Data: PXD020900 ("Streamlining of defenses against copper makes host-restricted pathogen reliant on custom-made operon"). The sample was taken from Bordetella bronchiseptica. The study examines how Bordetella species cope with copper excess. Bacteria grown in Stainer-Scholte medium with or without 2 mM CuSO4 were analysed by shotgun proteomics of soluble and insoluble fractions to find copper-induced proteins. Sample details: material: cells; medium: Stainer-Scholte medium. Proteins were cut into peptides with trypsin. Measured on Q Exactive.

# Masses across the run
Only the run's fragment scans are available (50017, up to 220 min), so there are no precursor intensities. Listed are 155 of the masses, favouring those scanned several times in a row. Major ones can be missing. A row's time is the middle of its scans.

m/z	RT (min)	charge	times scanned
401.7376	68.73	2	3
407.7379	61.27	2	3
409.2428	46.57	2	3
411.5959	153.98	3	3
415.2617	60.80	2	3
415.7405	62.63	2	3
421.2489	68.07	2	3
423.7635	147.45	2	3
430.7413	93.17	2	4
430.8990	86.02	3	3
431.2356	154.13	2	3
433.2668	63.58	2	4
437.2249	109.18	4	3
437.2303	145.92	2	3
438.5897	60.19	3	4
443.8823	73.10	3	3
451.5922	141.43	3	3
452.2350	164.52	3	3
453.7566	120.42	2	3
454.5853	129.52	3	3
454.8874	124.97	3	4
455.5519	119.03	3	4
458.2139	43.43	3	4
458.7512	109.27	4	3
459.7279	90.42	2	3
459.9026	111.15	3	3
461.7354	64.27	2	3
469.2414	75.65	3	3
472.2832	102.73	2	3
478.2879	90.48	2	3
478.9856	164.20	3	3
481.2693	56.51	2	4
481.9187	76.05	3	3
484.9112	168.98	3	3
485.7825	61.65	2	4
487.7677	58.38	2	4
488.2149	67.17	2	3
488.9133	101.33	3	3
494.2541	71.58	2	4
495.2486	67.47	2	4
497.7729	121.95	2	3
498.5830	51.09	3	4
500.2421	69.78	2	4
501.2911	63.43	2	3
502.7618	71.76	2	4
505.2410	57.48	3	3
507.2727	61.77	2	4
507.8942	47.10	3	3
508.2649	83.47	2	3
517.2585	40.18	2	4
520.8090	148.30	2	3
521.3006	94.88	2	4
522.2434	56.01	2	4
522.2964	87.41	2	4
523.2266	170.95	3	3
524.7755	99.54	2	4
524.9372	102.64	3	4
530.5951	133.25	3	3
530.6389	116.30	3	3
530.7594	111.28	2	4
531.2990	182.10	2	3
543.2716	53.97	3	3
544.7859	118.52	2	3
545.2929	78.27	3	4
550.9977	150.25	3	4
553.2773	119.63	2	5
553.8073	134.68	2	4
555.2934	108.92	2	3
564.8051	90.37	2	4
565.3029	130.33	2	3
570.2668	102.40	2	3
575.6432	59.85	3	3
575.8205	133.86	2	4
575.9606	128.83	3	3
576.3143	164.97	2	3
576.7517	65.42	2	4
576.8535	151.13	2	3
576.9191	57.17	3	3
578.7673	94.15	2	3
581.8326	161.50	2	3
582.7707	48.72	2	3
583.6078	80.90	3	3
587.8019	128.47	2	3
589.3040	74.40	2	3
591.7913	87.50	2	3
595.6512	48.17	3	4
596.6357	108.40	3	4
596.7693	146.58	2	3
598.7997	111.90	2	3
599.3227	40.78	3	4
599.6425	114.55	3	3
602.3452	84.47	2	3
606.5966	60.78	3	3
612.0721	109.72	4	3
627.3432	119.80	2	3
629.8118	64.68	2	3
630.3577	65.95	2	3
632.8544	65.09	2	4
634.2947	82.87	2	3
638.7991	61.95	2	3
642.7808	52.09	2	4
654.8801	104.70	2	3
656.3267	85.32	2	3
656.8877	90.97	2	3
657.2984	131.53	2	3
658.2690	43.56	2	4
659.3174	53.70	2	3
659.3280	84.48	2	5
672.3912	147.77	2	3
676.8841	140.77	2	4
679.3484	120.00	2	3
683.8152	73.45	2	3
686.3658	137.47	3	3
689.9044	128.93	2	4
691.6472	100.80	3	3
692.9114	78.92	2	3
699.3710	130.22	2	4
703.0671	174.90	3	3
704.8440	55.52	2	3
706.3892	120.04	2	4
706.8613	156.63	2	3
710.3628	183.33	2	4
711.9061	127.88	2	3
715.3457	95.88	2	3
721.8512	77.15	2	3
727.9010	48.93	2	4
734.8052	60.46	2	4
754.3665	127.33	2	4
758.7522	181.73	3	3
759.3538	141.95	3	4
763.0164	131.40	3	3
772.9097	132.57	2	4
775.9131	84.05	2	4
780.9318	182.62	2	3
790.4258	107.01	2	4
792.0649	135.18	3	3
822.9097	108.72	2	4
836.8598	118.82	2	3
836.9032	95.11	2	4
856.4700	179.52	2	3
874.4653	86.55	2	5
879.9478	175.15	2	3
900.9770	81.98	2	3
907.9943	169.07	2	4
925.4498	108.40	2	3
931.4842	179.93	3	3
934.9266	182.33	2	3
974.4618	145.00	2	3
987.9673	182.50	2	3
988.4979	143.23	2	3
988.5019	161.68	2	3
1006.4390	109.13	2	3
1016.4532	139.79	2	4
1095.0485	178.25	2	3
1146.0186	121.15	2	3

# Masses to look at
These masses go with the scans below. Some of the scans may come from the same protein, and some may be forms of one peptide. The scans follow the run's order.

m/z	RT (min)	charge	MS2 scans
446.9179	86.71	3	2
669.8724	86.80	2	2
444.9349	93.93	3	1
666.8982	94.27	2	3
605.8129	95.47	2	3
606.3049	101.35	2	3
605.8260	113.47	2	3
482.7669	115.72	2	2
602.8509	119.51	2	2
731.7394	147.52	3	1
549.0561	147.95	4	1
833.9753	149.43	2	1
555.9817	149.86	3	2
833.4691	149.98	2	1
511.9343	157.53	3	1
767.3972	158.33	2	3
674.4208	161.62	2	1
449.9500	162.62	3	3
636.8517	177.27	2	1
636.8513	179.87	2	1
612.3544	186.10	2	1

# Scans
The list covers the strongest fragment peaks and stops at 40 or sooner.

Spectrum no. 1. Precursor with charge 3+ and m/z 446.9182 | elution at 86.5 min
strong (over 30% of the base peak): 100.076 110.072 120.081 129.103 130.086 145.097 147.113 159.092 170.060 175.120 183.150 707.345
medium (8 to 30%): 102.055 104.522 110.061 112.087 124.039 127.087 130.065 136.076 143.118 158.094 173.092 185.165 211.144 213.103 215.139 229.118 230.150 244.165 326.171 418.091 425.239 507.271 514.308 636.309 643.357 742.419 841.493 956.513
Hits:
1. ATPIDVVENPRK - 0.99
Peak identities:
102.055	imm(E)
112.087	imm(R-NH3)
129.103	y1-H2O
130.086	y1-NH3
145.097	a2
147.113	y1
173.092	b2
514.308	y4
643.357	y5
742.419	y6
841.493	y7
956.513	y8

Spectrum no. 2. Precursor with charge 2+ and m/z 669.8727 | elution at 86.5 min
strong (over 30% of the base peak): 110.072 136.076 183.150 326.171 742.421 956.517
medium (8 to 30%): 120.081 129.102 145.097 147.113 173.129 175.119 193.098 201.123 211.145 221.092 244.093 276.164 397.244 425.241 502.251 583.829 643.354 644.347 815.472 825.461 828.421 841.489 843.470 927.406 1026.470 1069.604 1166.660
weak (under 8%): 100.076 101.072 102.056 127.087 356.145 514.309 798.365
Same neutral mass as scan 1, in a different charge state and at about the same time. The peaks in common include that scan's y1, y4, y5, y6, y7 and y8.
Hits:
1. ATPIDVVENPRK - 0.99
Peak identities:
102.056	imm(E)
129.102	y1-H2O
145.097	a2
147.113	y1
326.171	internal PID
425.241	internal PIDV
514.309	y4
583.829	y10^2+
643.354	y5
742.421	y6
841.489	y7
956.517	y8
1069.604	y9
1166.660	y10

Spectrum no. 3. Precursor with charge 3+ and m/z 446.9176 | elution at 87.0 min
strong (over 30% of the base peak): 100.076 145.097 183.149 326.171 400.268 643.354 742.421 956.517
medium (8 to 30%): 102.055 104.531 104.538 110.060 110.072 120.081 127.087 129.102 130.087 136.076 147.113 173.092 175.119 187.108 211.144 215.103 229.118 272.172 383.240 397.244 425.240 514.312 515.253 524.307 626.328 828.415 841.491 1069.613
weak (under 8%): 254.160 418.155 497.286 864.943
The same neutral mass as scan 2, in a different charge state and at about the same time. The peaks in common include scan 2's y1, y4, y5, y6, y7 and y8.
Hits:
1. ATPIDVVENPRK - 0.99
Peak identities:
102.055	imm(E)
129.102	y1-H2O
130.087	y1-NH3
145.097	a2
147.113	y1
173.092	b2
326.171	internal PID
383.240	y3-NH3
400.268	y3
425.240	internal PIDV
497.286	y4-NH3
514.312	y4
524.307	internal PIDVV
626.328	y5-NH3
643.354	y5
742.421	y6
841.491	y7
956.517	y8

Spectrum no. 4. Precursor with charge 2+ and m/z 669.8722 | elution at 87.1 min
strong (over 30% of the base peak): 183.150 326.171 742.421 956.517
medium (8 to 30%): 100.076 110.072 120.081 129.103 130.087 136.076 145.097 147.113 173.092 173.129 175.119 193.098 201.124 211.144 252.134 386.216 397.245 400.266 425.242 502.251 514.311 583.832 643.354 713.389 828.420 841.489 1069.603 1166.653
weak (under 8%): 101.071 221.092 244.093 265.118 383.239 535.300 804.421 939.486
Same precursor as scan 2. Recurring here: scan 2's y4, y5, y6, y7, y8, y9, y10 and y10^2+.
Hits:
1. ATPIDVVENPRK - 0.99
Peak identities:
129.103	y1-H2O
130.087	y1-NH3
145.097	a2
147.113	y1
173.092	b2
183.150	internal PI-CO
211.144	internal PI
244.093	internal EN
252.134	b3-H2O
326.171	internal PID
383.239	y3-NH3
400.266	y3
425.242	internal PIDV
514.311	y4
535.300	y9^2+
583.832	y10^2+
643.354	y5
742.421	y6
841.489	y7
939.486	b9
956.517	y8
1069.603	y9
1166.653	y10

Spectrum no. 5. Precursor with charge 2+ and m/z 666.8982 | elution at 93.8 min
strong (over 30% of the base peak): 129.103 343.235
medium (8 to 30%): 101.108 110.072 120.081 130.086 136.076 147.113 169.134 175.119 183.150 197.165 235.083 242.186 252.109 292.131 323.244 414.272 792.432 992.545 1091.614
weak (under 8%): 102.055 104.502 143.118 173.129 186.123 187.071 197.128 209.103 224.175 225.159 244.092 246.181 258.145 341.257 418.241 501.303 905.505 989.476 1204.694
Hits:
1. KLVSIYQSAPVK - 0.99
Peak identities:
101.108	a1
129.103	y1-H2O
130.086	y1-NH3
136.076	imm(Y)
147.113	y1
169.134	internal PV-CO
197.128	internal PV
224.175	b2-H2O
225.159	b2-NH3
242.186	b2
246.181	y2
292.131	internal YQ
323.244	b3-H2O
341.257	b3
343.235	y3
414.272	y4
501.303	y5
792.432	y7
905.505	y8
992.545	y9
1091.614	y10
1204.694	y11

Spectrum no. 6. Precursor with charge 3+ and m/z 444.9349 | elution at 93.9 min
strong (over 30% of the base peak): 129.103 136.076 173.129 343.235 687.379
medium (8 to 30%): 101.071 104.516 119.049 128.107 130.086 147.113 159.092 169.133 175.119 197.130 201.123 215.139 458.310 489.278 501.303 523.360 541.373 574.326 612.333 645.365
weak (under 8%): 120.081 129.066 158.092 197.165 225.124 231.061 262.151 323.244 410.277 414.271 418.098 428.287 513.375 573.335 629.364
The same neutral mass as scan 5, at another charge and at about the same time. The peaks in common include that scan's y1, y3, y4 and y5.
Hits:
1. KLVSIYQSAPVK - 0.99
Peak identities:
101.071	imm(Q)
129.103	y1-H2O
130.086	y1-NH3
136.076	imm(Y)
147.113	y1
323.244	b3-H2O
343.235	y3
410.277	b4-H2O
414.271	y4
428.287	b4
501.303	y5
513.375	a5
523.360	b5-H2O
541.373	b5
612.333	y6-NH3
629.364	y6

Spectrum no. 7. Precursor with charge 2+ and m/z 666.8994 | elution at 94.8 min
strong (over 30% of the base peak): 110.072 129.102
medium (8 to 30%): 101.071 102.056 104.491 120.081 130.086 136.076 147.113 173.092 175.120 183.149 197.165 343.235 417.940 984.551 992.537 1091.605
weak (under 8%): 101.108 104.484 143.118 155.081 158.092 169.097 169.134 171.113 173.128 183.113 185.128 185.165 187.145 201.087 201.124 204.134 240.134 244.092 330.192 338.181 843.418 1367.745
Same precursor as scan 5. The peaks in common include that scan's y1, y3, y9 and y10.
Hits:
1. KLVSIYQSAPVK - 0.90
Peak identities:
101.071	imm(Q)
101.108	a1
129.102	y1-H2O
130.086	y1-NH3
136.076	imm(Y)
147.113	y1
343.235	y3
992.537	y9
1091.605	y10

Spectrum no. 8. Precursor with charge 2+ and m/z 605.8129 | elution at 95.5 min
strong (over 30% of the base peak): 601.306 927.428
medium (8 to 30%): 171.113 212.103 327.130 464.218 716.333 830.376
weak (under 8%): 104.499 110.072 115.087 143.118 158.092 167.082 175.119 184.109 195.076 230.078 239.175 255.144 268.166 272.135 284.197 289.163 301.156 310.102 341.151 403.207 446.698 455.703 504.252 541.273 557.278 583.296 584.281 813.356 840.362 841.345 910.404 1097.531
Hits:
1. IGIPNDPTNGGR - 0.99
Peak identities:
143.118	a2
158.092	y1-NH3
171.113	b2
175.119	y1
184.109	internal PN-CO
212.103	internal PN
230.078	internal ND
268.166	internal GIP
272.135	y3-NH3
284.197	b3
289.163	y3
301.156	y6^2+
327.130	internal PND
403.207	y4
455.703	y9-NH3^2+
464.218	y9^2+
504.252	y5
583.296	y6-H2O
584.281	y6-NH3
601.306	y6
716.333	y7
813.356	y8-NH3
830.376	y8
910.404	y9-NH3
927.428	y9
1097.531	y11

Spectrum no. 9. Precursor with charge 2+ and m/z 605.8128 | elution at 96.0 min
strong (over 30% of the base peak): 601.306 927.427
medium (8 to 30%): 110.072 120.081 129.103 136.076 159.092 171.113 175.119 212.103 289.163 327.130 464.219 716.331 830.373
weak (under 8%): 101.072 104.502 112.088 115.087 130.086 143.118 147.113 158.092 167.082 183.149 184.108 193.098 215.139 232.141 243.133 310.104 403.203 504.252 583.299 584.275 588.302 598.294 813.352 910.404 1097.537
The same precursor as scan 8. Shared peaks include that scan's y4, y5, y6, y7, y8, y9, y9^2+ and y11.
Hits:
1. IGIPNDPTNGGR - 0.99
Peak identities:
112.088	imm(R-NH3)
143.118	a2
158.092	y1-NH3
171.113	b2
175.119	y1
184.108	internal PN-CO
212.103	internal PN
232.141	y2
289.163	y3
327.130	internal PND
403.203	y4
464.219	y9^2+
504.252	y5
583.299	y6-H2O
584.275	y6-NH3
601.306	y6
716.331	y7
813.352	y8-NH3
830.373	y8
910.404	y9-NH3
927.427	y9
1097.537	y11

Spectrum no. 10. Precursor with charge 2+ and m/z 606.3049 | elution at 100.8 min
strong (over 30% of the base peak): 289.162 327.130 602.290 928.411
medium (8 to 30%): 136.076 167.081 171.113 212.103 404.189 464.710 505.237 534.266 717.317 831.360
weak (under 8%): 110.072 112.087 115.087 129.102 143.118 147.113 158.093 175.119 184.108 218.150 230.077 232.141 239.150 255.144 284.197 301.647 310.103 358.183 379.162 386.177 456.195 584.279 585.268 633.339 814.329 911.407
Compared with scan 8, this peptide measures about 0.98 Da heavier. The peaks in common include that scan's b2, b3, y1 and y3. Moved by the same mass, divided by the ion's charge: that scan's y4 to 404.189, y5 to 505.237, y6 to 602.290, y6^2+ to 301.647, y7 to 717.317.
Hits:
1. IGIPNDPTN[+0.9840]GGR - 0.99
Peak identities:
112.087	imm(R-NH3)
143.118	a2
158.093	y1-NH3
171.113	b2
175.119	y1
184.108	internal PN-CO
212.103	internal PN
230.077	internal ND
232.141	y2
284.197	b3
289.162	y3
301.647	y6^2+
327.130	internal PND
386.177	y4-H2O
404.189	y4
456.195	y9-NH3^2+
464.710	y9^2+
505.237	y5
584.279	y6-H2O
585.268	y6-NH3
602.290	y6
717.317	y7
814.329	y8-NH3
831.360	y8
928.411	y9

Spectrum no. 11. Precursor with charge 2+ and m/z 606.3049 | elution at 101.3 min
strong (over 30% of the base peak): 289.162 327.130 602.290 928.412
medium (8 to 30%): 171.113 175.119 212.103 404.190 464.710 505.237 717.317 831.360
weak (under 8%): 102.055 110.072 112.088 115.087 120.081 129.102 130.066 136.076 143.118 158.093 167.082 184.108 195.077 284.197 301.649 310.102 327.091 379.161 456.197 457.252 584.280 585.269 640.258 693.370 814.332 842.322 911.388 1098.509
The same precursor as scan 10. The peaks in common include that scan's y4, y5, y6, y6^2+, y7, y8, y9 and y9^2+.
Hits:
1. IGIPNDPTN[+0.9840]GGR - 0.99
Peak identities:
112.088	imm(R-NH3)
143.118	a2
158.093	y1-NH3
171.113	b2
175.119	y1
184.108	internal PN-CO
212.103	internal PN
284.197	b3
289.162	y3
301.649	y6^2+
327.130	internal PND
404.190	y4
456.197	y9-NH3^2+
464.710	y9^2+
505.237	y5
584.280	y6-H2O
585.269	y6-NH3
602.290	y6
640.258	internal PNDPTN[+0.9840]
717.317	y7
814.332	y8-NH3
831.360	y8
911.388	y9-NH3
928.412	y9
1098.509	y11

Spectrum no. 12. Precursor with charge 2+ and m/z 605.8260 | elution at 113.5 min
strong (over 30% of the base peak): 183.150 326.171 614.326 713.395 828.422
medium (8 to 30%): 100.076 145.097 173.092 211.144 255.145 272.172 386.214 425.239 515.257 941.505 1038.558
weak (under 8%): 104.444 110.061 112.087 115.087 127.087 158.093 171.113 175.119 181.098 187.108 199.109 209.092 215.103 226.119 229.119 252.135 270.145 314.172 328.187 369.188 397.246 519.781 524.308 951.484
Compared with scan 4, this peptide measures about 128.09 Da lighter. Shared peaks include that scan's b2. Moved by the same mass: scan 4's y3 to 272.172 (y2 here), y4 to 386.214 (y3 here), y5 to 515.257 (y4 here), y6 to 614.326 (y5 here), y7 to 713.395 (y6 here).
Hits:
1. ATPIDVVENPR - 0.99
Peak identities:
112.087	imm(R-NH3)
145.097	a2
158.093	y1-NH3
171.113	internal TP-CO
173.092	b2
175.119	y1
181.098	internal TP-H2O
183.150	internal PI-CO
187.108	internal DV-CO
199.109	internal TP
211.144	internal PI
215.103	internal DV
229.119	internal ID
252.135	b3-H2O
255.145	y2-NH3
270.145	b3
272.172	y2
314.172	internal DVV
326.171	internal PID
328.187	internal IDV
369.188	y3-NH3
386.214	y3
425.239	internal PIDV
515.257	y4
519.781	y9^2+
524.308	internal PIDVV
614.326	y5
713.395	y6
828.422	y7
941.505	y8
1038.558	y9

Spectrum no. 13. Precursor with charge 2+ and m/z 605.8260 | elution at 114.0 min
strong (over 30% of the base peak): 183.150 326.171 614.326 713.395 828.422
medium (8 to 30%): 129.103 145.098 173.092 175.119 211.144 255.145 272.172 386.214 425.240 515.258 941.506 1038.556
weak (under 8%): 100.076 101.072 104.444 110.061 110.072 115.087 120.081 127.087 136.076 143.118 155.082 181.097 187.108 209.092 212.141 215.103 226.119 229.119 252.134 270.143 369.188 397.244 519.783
Same precursor as scan 12. The peaks in common include scan 12's y3, y4, y5, y6, y7, y8, y9 and y9^2+.
Hits:
1. ATPIDVVENPR - 0.99
Peak identities:
145.098	a2
155.082	b2-H2O
173.092	b2
175.119	y1
183.150	internal PI-CO
187.108	internal DV-CO
211.144	internal PI
215.103	internal DV
229.119	internal ID
252.134	b3-H2O
255.145	y2-NH3
270.143	b3
272.172	y2
326.171	internal PID
369.188	y3-NH3
386.214	y3
425.240	internal PIDV
515.258	y4
519.783	y9^2+
614.326	y5
713.395	y6
828.422	y7
941.506	y8
1038.556	y9

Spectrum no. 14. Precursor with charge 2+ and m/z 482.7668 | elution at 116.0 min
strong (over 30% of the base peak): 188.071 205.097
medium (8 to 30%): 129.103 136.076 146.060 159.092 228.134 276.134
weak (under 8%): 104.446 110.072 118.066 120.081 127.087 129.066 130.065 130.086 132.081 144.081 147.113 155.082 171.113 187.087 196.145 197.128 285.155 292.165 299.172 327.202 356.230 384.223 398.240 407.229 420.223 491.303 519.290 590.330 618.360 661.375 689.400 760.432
Hits:
1. YKGAVVAAW - 0.99
Peak identities:
136.076	imm(Y)
159.092	imm(W)
187.087	y1-H2O
205.097	y1
228.134	internal GAV
276.134	y2
292.165	b2
327.202	internal GAVV
356.230	internal KGAV
420.223	b4
519.290	b5
618.360	b6
689.400	b7
760.432	b8

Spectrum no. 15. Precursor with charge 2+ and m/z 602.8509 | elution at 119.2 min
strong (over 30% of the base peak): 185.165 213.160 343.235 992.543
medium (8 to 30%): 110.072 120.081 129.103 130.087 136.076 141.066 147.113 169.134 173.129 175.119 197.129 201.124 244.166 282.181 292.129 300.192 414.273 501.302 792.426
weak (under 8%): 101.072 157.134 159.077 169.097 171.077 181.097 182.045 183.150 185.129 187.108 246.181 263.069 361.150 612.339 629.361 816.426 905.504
Against scan 5, this peptide measures about 128.09 Da lighter. The peaks in common include that scan's y1, y2, y3, y4, y5, y7, y8 and y9. Moved by the same mass: scan 5's b3 to 213.160 (b2 here).
Hits:
1. LVSIYQSAPVK - 0.99
Peak identities:
101.072	imm(Q)
129.103	y1-H2O
130.087	y1-NH3
136.076	imm(Y)
141.066	internal SA-H2O
147.113	y1
159.077	internal SA
169.097	internal AP
169.134	internal PV-CO
173.129	internal SI-CO
185.165	a2
187.108	internal VS
197.129	internal PV
201.124	internal SI
213.160	b2
246.181	y2
282.181	b3-H2O
292.129	internal YQ
300.192	b3
343.235	y3
414.273	y4
501.302	y5
612.339	y6-NH3
629.361	y6
792.426	y7
905.504	y8
992.543	y9

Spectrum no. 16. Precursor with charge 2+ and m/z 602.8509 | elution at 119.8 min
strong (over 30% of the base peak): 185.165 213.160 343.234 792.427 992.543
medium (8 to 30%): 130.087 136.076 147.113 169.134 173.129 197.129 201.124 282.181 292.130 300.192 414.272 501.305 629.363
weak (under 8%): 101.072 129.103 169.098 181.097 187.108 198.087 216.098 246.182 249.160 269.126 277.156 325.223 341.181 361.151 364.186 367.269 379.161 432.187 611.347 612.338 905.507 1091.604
Same precursor as scan 15. The peaks in common include that scan's y2, y3, y4, y5, y6, y7, y8 and y9.
Hits:
1. LVSIYQSAPVK - 0.99
Peak identities:
101.072	imm(Q)
129.103	y1-H2O
130.087	y1-NH3
136.076	imm(Y)
147.113	y1
169.098	internal AP
169.134	internal PV-CO
173.129	internal SI-CO
185.165	a2
187.108	internal VS
197.129	internal PV
198.087	internal QS-H2O
201.124	internal SI
213.160	b2
216.098	internal QS
246.182	y2
249.160	internal IY-CO
277.156	internal IY
282.181	b3-H2O
292.130	internal YQ
300.192	b3
325.223	y3-H2O
343.234	y3
361.151	internal YQS-H2O
364.186	internal SIY
379.161	internal YQS
414.272	y4
501.305	y5
611.347	y6-H2O
612.338	y6-NH3
629.363	y6
792.427	y7
905.507	y8
992.543	y9
1091.604	y10

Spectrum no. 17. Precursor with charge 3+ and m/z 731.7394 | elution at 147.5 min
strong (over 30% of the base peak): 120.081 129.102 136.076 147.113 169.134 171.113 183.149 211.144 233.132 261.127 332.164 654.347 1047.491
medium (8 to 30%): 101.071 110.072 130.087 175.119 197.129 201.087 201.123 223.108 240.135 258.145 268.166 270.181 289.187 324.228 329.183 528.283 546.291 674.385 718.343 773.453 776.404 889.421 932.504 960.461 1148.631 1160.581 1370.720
Hits:
1. IGVTAGPHAQIFEVVKQEAAK - 0.90
Peak identities:
101.071	imm(Q)
110.072	imm(H)
120.081	imm(F)
129.102	y1-H2O
130.087	y1-NH3
147.113	y1
171.113	b2
201.123	y2-NH3
240.135	internal GVT-H2O
258.145	internal GVT
270.181	b3
289.187	y3
329.183	y6-NH3^2+
528.283	y5-H2O
546.291	y5
674.385	y6
773.453	y7
932.504	b10
1148.631	y10

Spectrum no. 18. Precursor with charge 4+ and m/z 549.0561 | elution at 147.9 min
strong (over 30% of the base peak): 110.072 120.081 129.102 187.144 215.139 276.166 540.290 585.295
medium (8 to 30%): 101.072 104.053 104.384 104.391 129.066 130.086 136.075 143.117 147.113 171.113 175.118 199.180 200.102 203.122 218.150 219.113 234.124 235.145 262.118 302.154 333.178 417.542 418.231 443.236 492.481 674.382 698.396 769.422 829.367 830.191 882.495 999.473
The same neutral mass as scan 17, at another charge and at about the same time. Shared peaks include that scan's b2, y1 and y6.
Hits:
1. IGVTAGPHAQIFEVVKQEAAK - 0.90
Peak identities:
101.072	imm(Q)
110.072	imm(H)
120.081	imm(F)
129.102	y1-H2O
130.086	y1-NH3
143.117	a2
147.113	y1
171.113	b2
218.150	y2
418.231	y4
674.382	y6

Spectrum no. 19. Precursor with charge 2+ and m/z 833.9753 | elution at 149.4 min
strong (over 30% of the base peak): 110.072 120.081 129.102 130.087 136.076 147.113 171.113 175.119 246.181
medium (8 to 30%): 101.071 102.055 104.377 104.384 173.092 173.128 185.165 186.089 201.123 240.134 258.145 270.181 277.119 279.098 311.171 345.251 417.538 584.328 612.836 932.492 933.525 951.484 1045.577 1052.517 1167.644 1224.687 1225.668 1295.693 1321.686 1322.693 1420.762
Hits:
1. IGVTAGPHAQIFEVVK isolated at M+1 - 0.99
Peak identities:
101.071	imm(Q)
102.055	imm(E)
110.072	imm(H)
120.081	imm(F)
129.102	y1-H2O
130.087	y1-NH3
147.113	y1
171.113	b2
173.092	internal TA
173.128	internal VT-CO
201.123	internal VT
240.134	internal GVT-H2O
246.181	y2
258.145	internal GVT
270.181	b3
277.119	internal FE
345.251	y3
584.328	y10^2+
612.836	y11^2+
932.492	b10
933.525	y8
1045.577	b11
1167.644	y10
1224.687	y11
1295.693	y12
1321.686	b13
1322.693	b13 M+1
1420.762	b14

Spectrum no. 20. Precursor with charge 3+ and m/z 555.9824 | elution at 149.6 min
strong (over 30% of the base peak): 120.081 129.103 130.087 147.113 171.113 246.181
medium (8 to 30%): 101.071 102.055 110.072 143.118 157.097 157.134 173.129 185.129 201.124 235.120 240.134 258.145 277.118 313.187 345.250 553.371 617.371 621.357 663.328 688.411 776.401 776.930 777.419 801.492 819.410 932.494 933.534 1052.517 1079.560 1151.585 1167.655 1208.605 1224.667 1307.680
Against scan 17, the neutral mass is about 527.27 Da lighter. Recurring here: scan 17's b2, b10 and y1. Moved by the same mass: that scan's y7 to 246.181 (y2 here), y10 to 621.357 (y5 here).
Hits:
1. IGVTAGPHAQIFEVVK - 0.99
Peak identities:
101.071	imm(Q)
102.055	imm(E)
110.072	imm(H)
120.081	imm(F)
129.103	y1-H2O
130.087	y1-NH3
143.118	a2
147.113	y1
157.097	internal GV
171.113	b2
173.129	y3^2+
201.124	internal VT
235.120	internal PH
240.134	internal GVT-H2O
246.181	y2
258.145	internal GVT
277.118	internal FE
313.187	internal AQI
345.250	y3
621.357	y5
776.930	y15^2+
932.494	b10
933.534	y8
1167.655	y10
1224.667	y11

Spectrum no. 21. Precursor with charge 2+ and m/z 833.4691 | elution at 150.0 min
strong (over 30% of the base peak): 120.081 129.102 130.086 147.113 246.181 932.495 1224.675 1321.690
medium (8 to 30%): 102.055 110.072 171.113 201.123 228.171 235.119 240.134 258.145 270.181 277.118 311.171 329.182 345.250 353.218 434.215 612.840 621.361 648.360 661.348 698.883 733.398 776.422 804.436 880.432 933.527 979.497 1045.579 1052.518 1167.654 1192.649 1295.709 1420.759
Same neutral mass as scan 20, in a different charge state and at about the same time. The peaks in common include that scan's b2, b10, y1, y2, y3, y5, y10 and y11.
Hits:
1. IGVTAGPHAQIFEVVK - 0.99
Peak identities:
102.055	imm(E)
110.072	imm(H)
120.081	imm(F)
129.102	y1-H2O
130.086	y1-NH3
147.113	y1
171.113	b2
201.123	internal VT
228.171	y2-H2O
235.119	internal PH
240.134	internal GVT-H2O
246.181	y2
258.145	internal GVT
270.181	b3
277.118	internal FE
329.182	internal GVTA
345.250	y3
353.218	b4-H2O
434.215	internal PHAQ
612.840	y11^2+
621.361	y5
648.360	y12^2+
661.348	b13^2+
698.883	y13^2+
733.398	b8
804.436	b9
932.495	b10
1045.579	b11
1167.654	y10
1192.649	b12
1224.675	y11
1295.709	y12
1321.690	b13
1420.759	b14

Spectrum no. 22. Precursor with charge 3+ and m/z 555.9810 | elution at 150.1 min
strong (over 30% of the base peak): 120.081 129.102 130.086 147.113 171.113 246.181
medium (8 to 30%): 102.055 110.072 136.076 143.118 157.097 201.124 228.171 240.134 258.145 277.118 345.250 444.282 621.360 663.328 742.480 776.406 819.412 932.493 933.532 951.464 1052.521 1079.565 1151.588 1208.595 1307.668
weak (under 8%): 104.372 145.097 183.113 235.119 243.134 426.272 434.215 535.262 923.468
Same neutral mass as scan 21, in a different charge state and at about the same time. Recurring here: scan 21's b2, b10, y1, y2, y3 and y5.
Hits:
1. IGVTAGPHAQIFEVVK - 0.90
Peak identities:
102.055	imm(E)
110.072	imm(H)
120.081	imm(F)
129.102	y1-H2O
130.086	y1-NH3
143.118	a2
147.113	y1
157.097	internal GV
171.113	b2
183.113	internal VT-H2O
201.124	internal VT
228.171	y2-H2O
235.119	internal PH
240.134	internal GVT-H2O
246.181	y2
258.145	internal GVT
277.118	internal FE
345.250	y3
434.215	internal PHAQ
621.360	y5
932.493	b10
933.532	y8

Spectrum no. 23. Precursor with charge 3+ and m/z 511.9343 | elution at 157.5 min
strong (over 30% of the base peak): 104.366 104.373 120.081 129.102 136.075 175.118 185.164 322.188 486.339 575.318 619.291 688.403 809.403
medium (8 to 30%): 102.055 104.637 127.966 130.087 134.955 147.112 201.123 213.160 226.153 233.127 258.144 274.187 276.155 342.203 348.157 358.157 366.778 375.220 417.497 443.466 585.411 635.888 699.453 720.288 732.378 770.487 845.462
Hits:
1. ESAESPYANVLVVR - 0.90
Peak identities:
102.055	a1
136.075	imm(Y)
175.118	y1
274.187	y2
348.157	internal SPY
486.339	y4
585.411	y5
699.453	y6
770.487	y7
Likely interfering peptide: KPYSVILLDEVEK (3+, m/z 511.62): y1 147.112, b2 226.153, y2 276.155, y3 375.220, b5 575.318, y5 619.291, b6 688.403, y6 732.378, y7 845.462

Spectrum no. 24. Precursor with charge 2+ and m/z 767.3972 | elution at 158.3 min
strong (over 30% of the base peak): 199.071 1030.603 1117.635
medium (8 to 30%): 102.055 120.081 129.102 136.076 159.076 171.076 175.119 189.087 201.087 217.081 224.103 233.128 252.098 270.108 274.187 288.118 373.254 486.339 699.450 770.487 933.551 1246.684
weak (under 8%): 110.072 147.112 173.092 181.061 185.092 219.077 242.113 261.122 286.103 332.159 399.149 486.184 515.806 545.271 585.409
The same neutral mass as scan 23, at another charge. Shared peaks include scan 23's y1, y2, y4, y5, y6 and y7.
Hits:
1. ESAESPYANVLVVR - 0.99
Peak identities:
102.055	a1
136.076	imm(Y)
159.076	internal SA
173.092	internal AE-CO
175.119	y1
185.092	internal SP
189.087	a2
199.071	b2-H2O
201.087	internal AE
217.081	b2
233.128	internal PY-CO
261.122	internal PY
270.108	b3-H2O
274.187	y2
288.118	b3
332.159	internal PYA
373.254	y3
399.149	b4-H2O
486.184	b5-H2O
486.339	y4
515.806	y9^2+
545.271	internal PYANV
585.409	y5
699.450	y6
770.487	y7
933.551	y8
1030.603	y9
1117.635	y10
1246.684	y11

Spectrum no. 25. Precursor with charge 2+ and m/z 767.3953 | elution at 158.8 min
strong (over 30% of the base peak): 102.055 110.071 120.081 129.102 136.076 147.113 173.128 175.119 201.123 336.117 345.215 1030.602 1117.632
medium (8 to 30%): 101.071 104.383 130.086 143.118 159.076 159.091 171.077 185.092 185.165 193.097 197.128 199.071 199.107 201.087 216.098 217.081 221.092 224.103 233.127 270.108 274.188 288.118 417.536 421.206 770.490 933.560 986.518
The same precursor as scan 24. Recurring here: that scan's b2, b3, y1, y2, y7, y8, y9 and y10.
Hits:
1. ESAESPYANVLVVR - 0.99
Peak identities:
102.055	a1
136.076	imm(Y)
175.119	y1
199.071	b2-H2O
217.081	b2
270.108	b3-H2O
274.188	y2
288.118	b3
770.490	y7
933.560	y8
1030.602	y9
1117.632	y10

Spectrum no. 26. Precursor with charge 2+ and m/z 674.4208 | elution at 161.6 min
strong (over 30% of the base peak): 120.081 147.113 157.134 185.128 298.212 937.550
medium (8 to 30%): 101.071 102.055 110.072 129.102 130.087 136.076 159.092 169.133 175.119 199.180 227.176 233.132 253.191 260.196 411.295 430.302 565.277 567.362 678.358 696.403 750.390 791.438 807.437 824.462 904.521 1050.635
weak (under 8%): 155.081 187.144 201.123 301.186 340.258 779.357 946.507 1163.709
Hits:
1. ALLLLQEHGLIK - 0.99
Peak identities:
101.071	imm(Q)
102.055	imm(E)
110.072	imm(H)
129.102	y1-H2O
130.087	y1-NH3
147.113	y1
157.134	a2
185.128	b2
199.180	internal LL-CO
227.176	internal LL
260.196	y2
298.212	b3
340.258	internal LLL
411.295	b4
430.302	y4
567.362	y5
696.403	y6
807.437	y7-NH3
824.462	y7
937.550	y8
1050.635	y9
1163.709	y10

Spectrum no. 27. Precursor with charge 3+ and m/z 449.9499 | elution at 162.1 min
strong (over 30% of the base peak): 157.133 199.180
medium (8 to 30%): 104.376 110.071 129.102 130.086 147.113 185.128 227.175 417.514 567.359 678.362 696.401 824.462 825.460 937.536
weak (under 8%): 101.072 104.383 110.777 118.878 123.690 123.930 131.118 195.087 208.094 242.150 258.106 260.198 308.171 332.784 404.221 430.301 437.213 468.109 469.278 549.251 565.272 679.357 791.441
Same neutral mass as scan 26, in a different charge state and at about the same time. Shared peaks include that scan's b2, y1, y2, y4, y5, y6, y7 and y8.
Hits:
1. ALLLLQEHGLIK - 0.99
Peak identities:
101.072	imm(Q)
110.071	imm(H)
129.102	y1-H2O
130.086	y1-NH3
147.113	y1
157.133	a2
185.128	b2
195.087	internal HG
199.180	internal LL-CO
227.175	internal LL
242.150	internal LQ
258.106	internal QE
260.198	y2
308.171	internal HGL
404.221	y7-NH3^2+
430.301	y4
437.213	internal EHGL
469.278	y8^2+
567.359	y5
696.401	y6
824.462	y7
825.460	y7 M+1
937.536	y8

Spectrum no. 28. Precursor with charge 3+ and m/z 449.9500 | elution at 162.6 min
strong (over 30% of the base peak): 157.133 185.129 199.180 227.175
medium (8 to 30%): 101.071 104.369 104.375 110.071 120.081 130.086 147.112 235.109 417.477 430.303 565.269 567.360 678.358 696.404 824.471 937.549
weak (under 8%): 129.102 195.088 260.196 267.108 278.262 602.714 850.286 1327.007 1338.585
Same precursor as scan 27. The peaks in common include that scan's b2, y1, y2, y4, y5, y6, y7 and y8.
Hits:
1. ALLLLQEHGLIK - 0.99
Peak identities:
101.071	imm(Q)
110.071	imm(H)
129.102	y1-H2O
130.086	y1-NH3
147.112	y1
157.133	a2
185.129	b2
195.088	internal HG
199.180	internal LL-CO
227.175	internal LL
260.196	y2
267.108	internal EH
430.303	y4
567.360	y5
696.404	y6
824.471	y7
937.549	y8

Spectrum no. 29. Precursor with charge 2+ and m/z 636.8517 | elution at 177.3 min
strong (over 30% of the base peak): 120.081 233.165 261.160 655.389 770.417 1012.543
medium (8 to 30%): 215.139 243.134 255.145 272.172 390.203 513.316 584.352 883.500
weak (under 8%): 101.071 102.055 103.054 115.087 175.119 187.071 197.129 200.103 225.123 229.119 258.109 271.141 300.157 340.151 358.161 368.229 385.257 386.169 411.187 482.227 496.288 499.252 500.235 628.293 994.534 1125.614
Hits:
1. FIELDAAQLPR - 0.99
Peak identities:
101.071	imm(Q)
102.055	imm(E)
120.081	imm(F)
175.119	y1
187.071	internal DA
200.103	internal AQ
215.139	internal IE-CO
225.123	internal IE-H2O
229.119	internal LD
233.165	a2
243.134	internal IE
255.145	y2-NH3
258.109	internal DAA
261.160	b2
271.141	internal AAQ
272.172	y2
300.157	internal LDA
340.151	internal ELD-H2O
358.161	internal ELD
368.229	y3-NH3
385.257	y3
386.169	internal DAAQ
390.203	b3
496.288	y4-NH3
513.316	y4
584.352	y5
655.389	y6
770.417	y7
883.500	y8
994.534	y9-H2O
1012.543	y9

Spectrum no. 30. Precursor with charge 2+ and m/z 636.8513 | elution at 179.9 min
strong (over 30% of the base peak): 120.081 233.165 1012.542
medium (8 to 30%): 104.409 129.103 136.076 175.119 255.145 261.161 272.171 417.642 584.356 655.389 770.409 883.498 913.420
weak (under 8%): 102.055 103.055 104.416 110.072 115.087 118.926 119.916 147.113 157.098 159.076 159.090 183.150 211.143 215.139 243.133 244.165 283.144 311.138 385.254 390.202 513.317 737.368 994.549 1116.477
Same precursor as scan 29, but 3 min later. Shared peaks include scan 29's y2, y3, y4, y5, y6, y7, y8 and y9.
Hits:
1. FIELDAAQLPR - 0.99
Peak identities:
102.055	imm(E)
120.081	imm(F)
175.119	y1
183.150	internal LP-CO
211.143	internal LP
215.139	internal IE-CO
233.165	a2
243.133	internal IE
255.145	y2-NH3
261.161	b2
272.171	y2
385.254	y3
390.202	b3
513.317	y4
584.356	y5
655.389	y6
770.409	y7
883.498	y8
1012.542	y9

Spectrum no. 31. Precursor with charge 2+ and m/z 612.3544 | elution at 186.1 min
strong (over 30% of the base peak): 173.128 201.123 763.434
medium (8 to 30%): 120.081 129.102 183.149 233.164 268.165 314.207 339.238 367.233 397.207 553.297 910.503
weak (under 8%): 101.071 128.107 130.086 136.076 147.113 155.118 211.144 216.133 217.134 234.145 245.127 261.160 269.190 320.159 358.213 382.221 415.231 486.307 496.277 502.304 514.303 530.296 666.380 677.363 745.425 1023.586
Hits:
1. TVIFPIGVYSK - 0.99
Peak identities:
120.081	imm(F)
129.102	y1-H2O
130.086	y1-NH3
136.076	imm(Y)
147.113	y1
173.128	a2
183.149	internal PI-CO
201.123	b2
211.144	internal PI
216.133	y2-H2O
217.134	internal FP-CO
233.164	internal IF-CO
234.145	y2
245.127	internal FP
261.160	internal IF
268.165	internal PIG
314.207	b3
320.159	internal GVY
358.213	internal IFP
367.233	internal PIGV
382.221	y7^2+
397.207	y3
415.231	internal FPIG
496.277	y4
530.296	internal PIGVY
553.297	y5
666.380	y6
745.425	y7-H2O
763.434	y7
910.503	y8
1023.586	y9

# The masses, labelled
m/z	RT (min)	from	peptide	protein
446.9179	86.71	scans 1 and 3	ATPIDVVENPRK	Lipoprotein (A0ABR4RAB7)
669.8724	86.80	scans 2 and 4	ATPIDVVENPRK	Lipoprotein (A0ABR4RAB7)
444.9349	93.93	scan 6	KLVSIYQSAPVK	Lipoprotein (A0ABR4RAB7)
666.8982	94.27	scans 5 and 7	KLVSIYQSAPVK	Lipoprotein (A0ABR4RAB7)
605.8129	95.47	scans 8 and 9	IGIPNDPTNGGR	Lipoprotein (A0ABR4RAB7)
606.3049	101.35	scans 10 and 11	IGIPNDPTN[+0.9840]GGR	Lipoprotein (A0ABR4RAB7)
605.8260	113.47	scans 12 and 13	ATPIDVVENPR	Lipoprotein (A0ABR4RAB7)
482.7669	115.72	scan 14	YKGAVVAAW	Lipoprotein (A0ABR4RAB7)
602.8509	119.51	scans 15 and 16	LVSIYQSAPVK	Lipoprotein (A0ABR4RAB7)
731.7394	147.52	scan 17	IGVTAGPHAQIFEVVKQEAAK	Lipoprotein (A0ABR4RAB7)
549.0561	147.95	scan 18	IGVTAGPHAQIFEVVKQEAAK	Lipoprotein (A0ABR4RAB7)
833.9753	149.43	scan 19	IGVTAGPHAQIFEVVK isolated at M+1	Lipoprotein (A0ABR4RAB7)
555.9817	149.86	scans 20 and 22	IGVTAGPHAQIFEVVK	Lipoprotein (A0ABR4RAB7)
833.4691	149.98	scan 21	IGVTAGPHAQIFEVVK	Lipoprotein (A0ABR4RAB7)
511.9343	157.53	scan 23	ESAESPYANVLVVR	Lipoprotein (A0ABR4RAB7)
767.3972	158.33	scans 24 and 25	ESAESPYANVLVVR	Lipoprotein (A0ABR4RAB7)
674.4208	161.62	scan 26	ALLLLQEHGLIK	Lipoprotein (A0ABR4RAB7)
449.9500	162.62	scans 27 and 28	ALLLLQEHGLIK	Lipoprotein (A0ABR4RAB7)
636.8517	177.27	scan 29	FIELDAAQLPR	Lipoprotein (A0ABR4RAB7)
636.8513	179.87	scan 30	FIELDAAQLPR	Lipoprotein (A0ABR4RAB7)
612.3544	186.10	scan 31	TVIFPIGVYSK	Lipoprotein (A0ABR4RAB7)

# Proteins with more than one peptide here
- Scans 1, 2, 3, 4, 5, 6, 7, 8, 9, 10, 11, 12, 13, 14, 15, 16, 17, 18, 19, 20, 21, 22, 23, 24, 25, 26, 27, 28, 29, 30 and 31: 12 peptides of Lipoprotein (L490_3984, A0ABR4RAB7). These scans cover residues 32-52, 105-115, 129-152, 161-172, 175-185, 215-228, 239-250 and 257-265 of its 265 residues.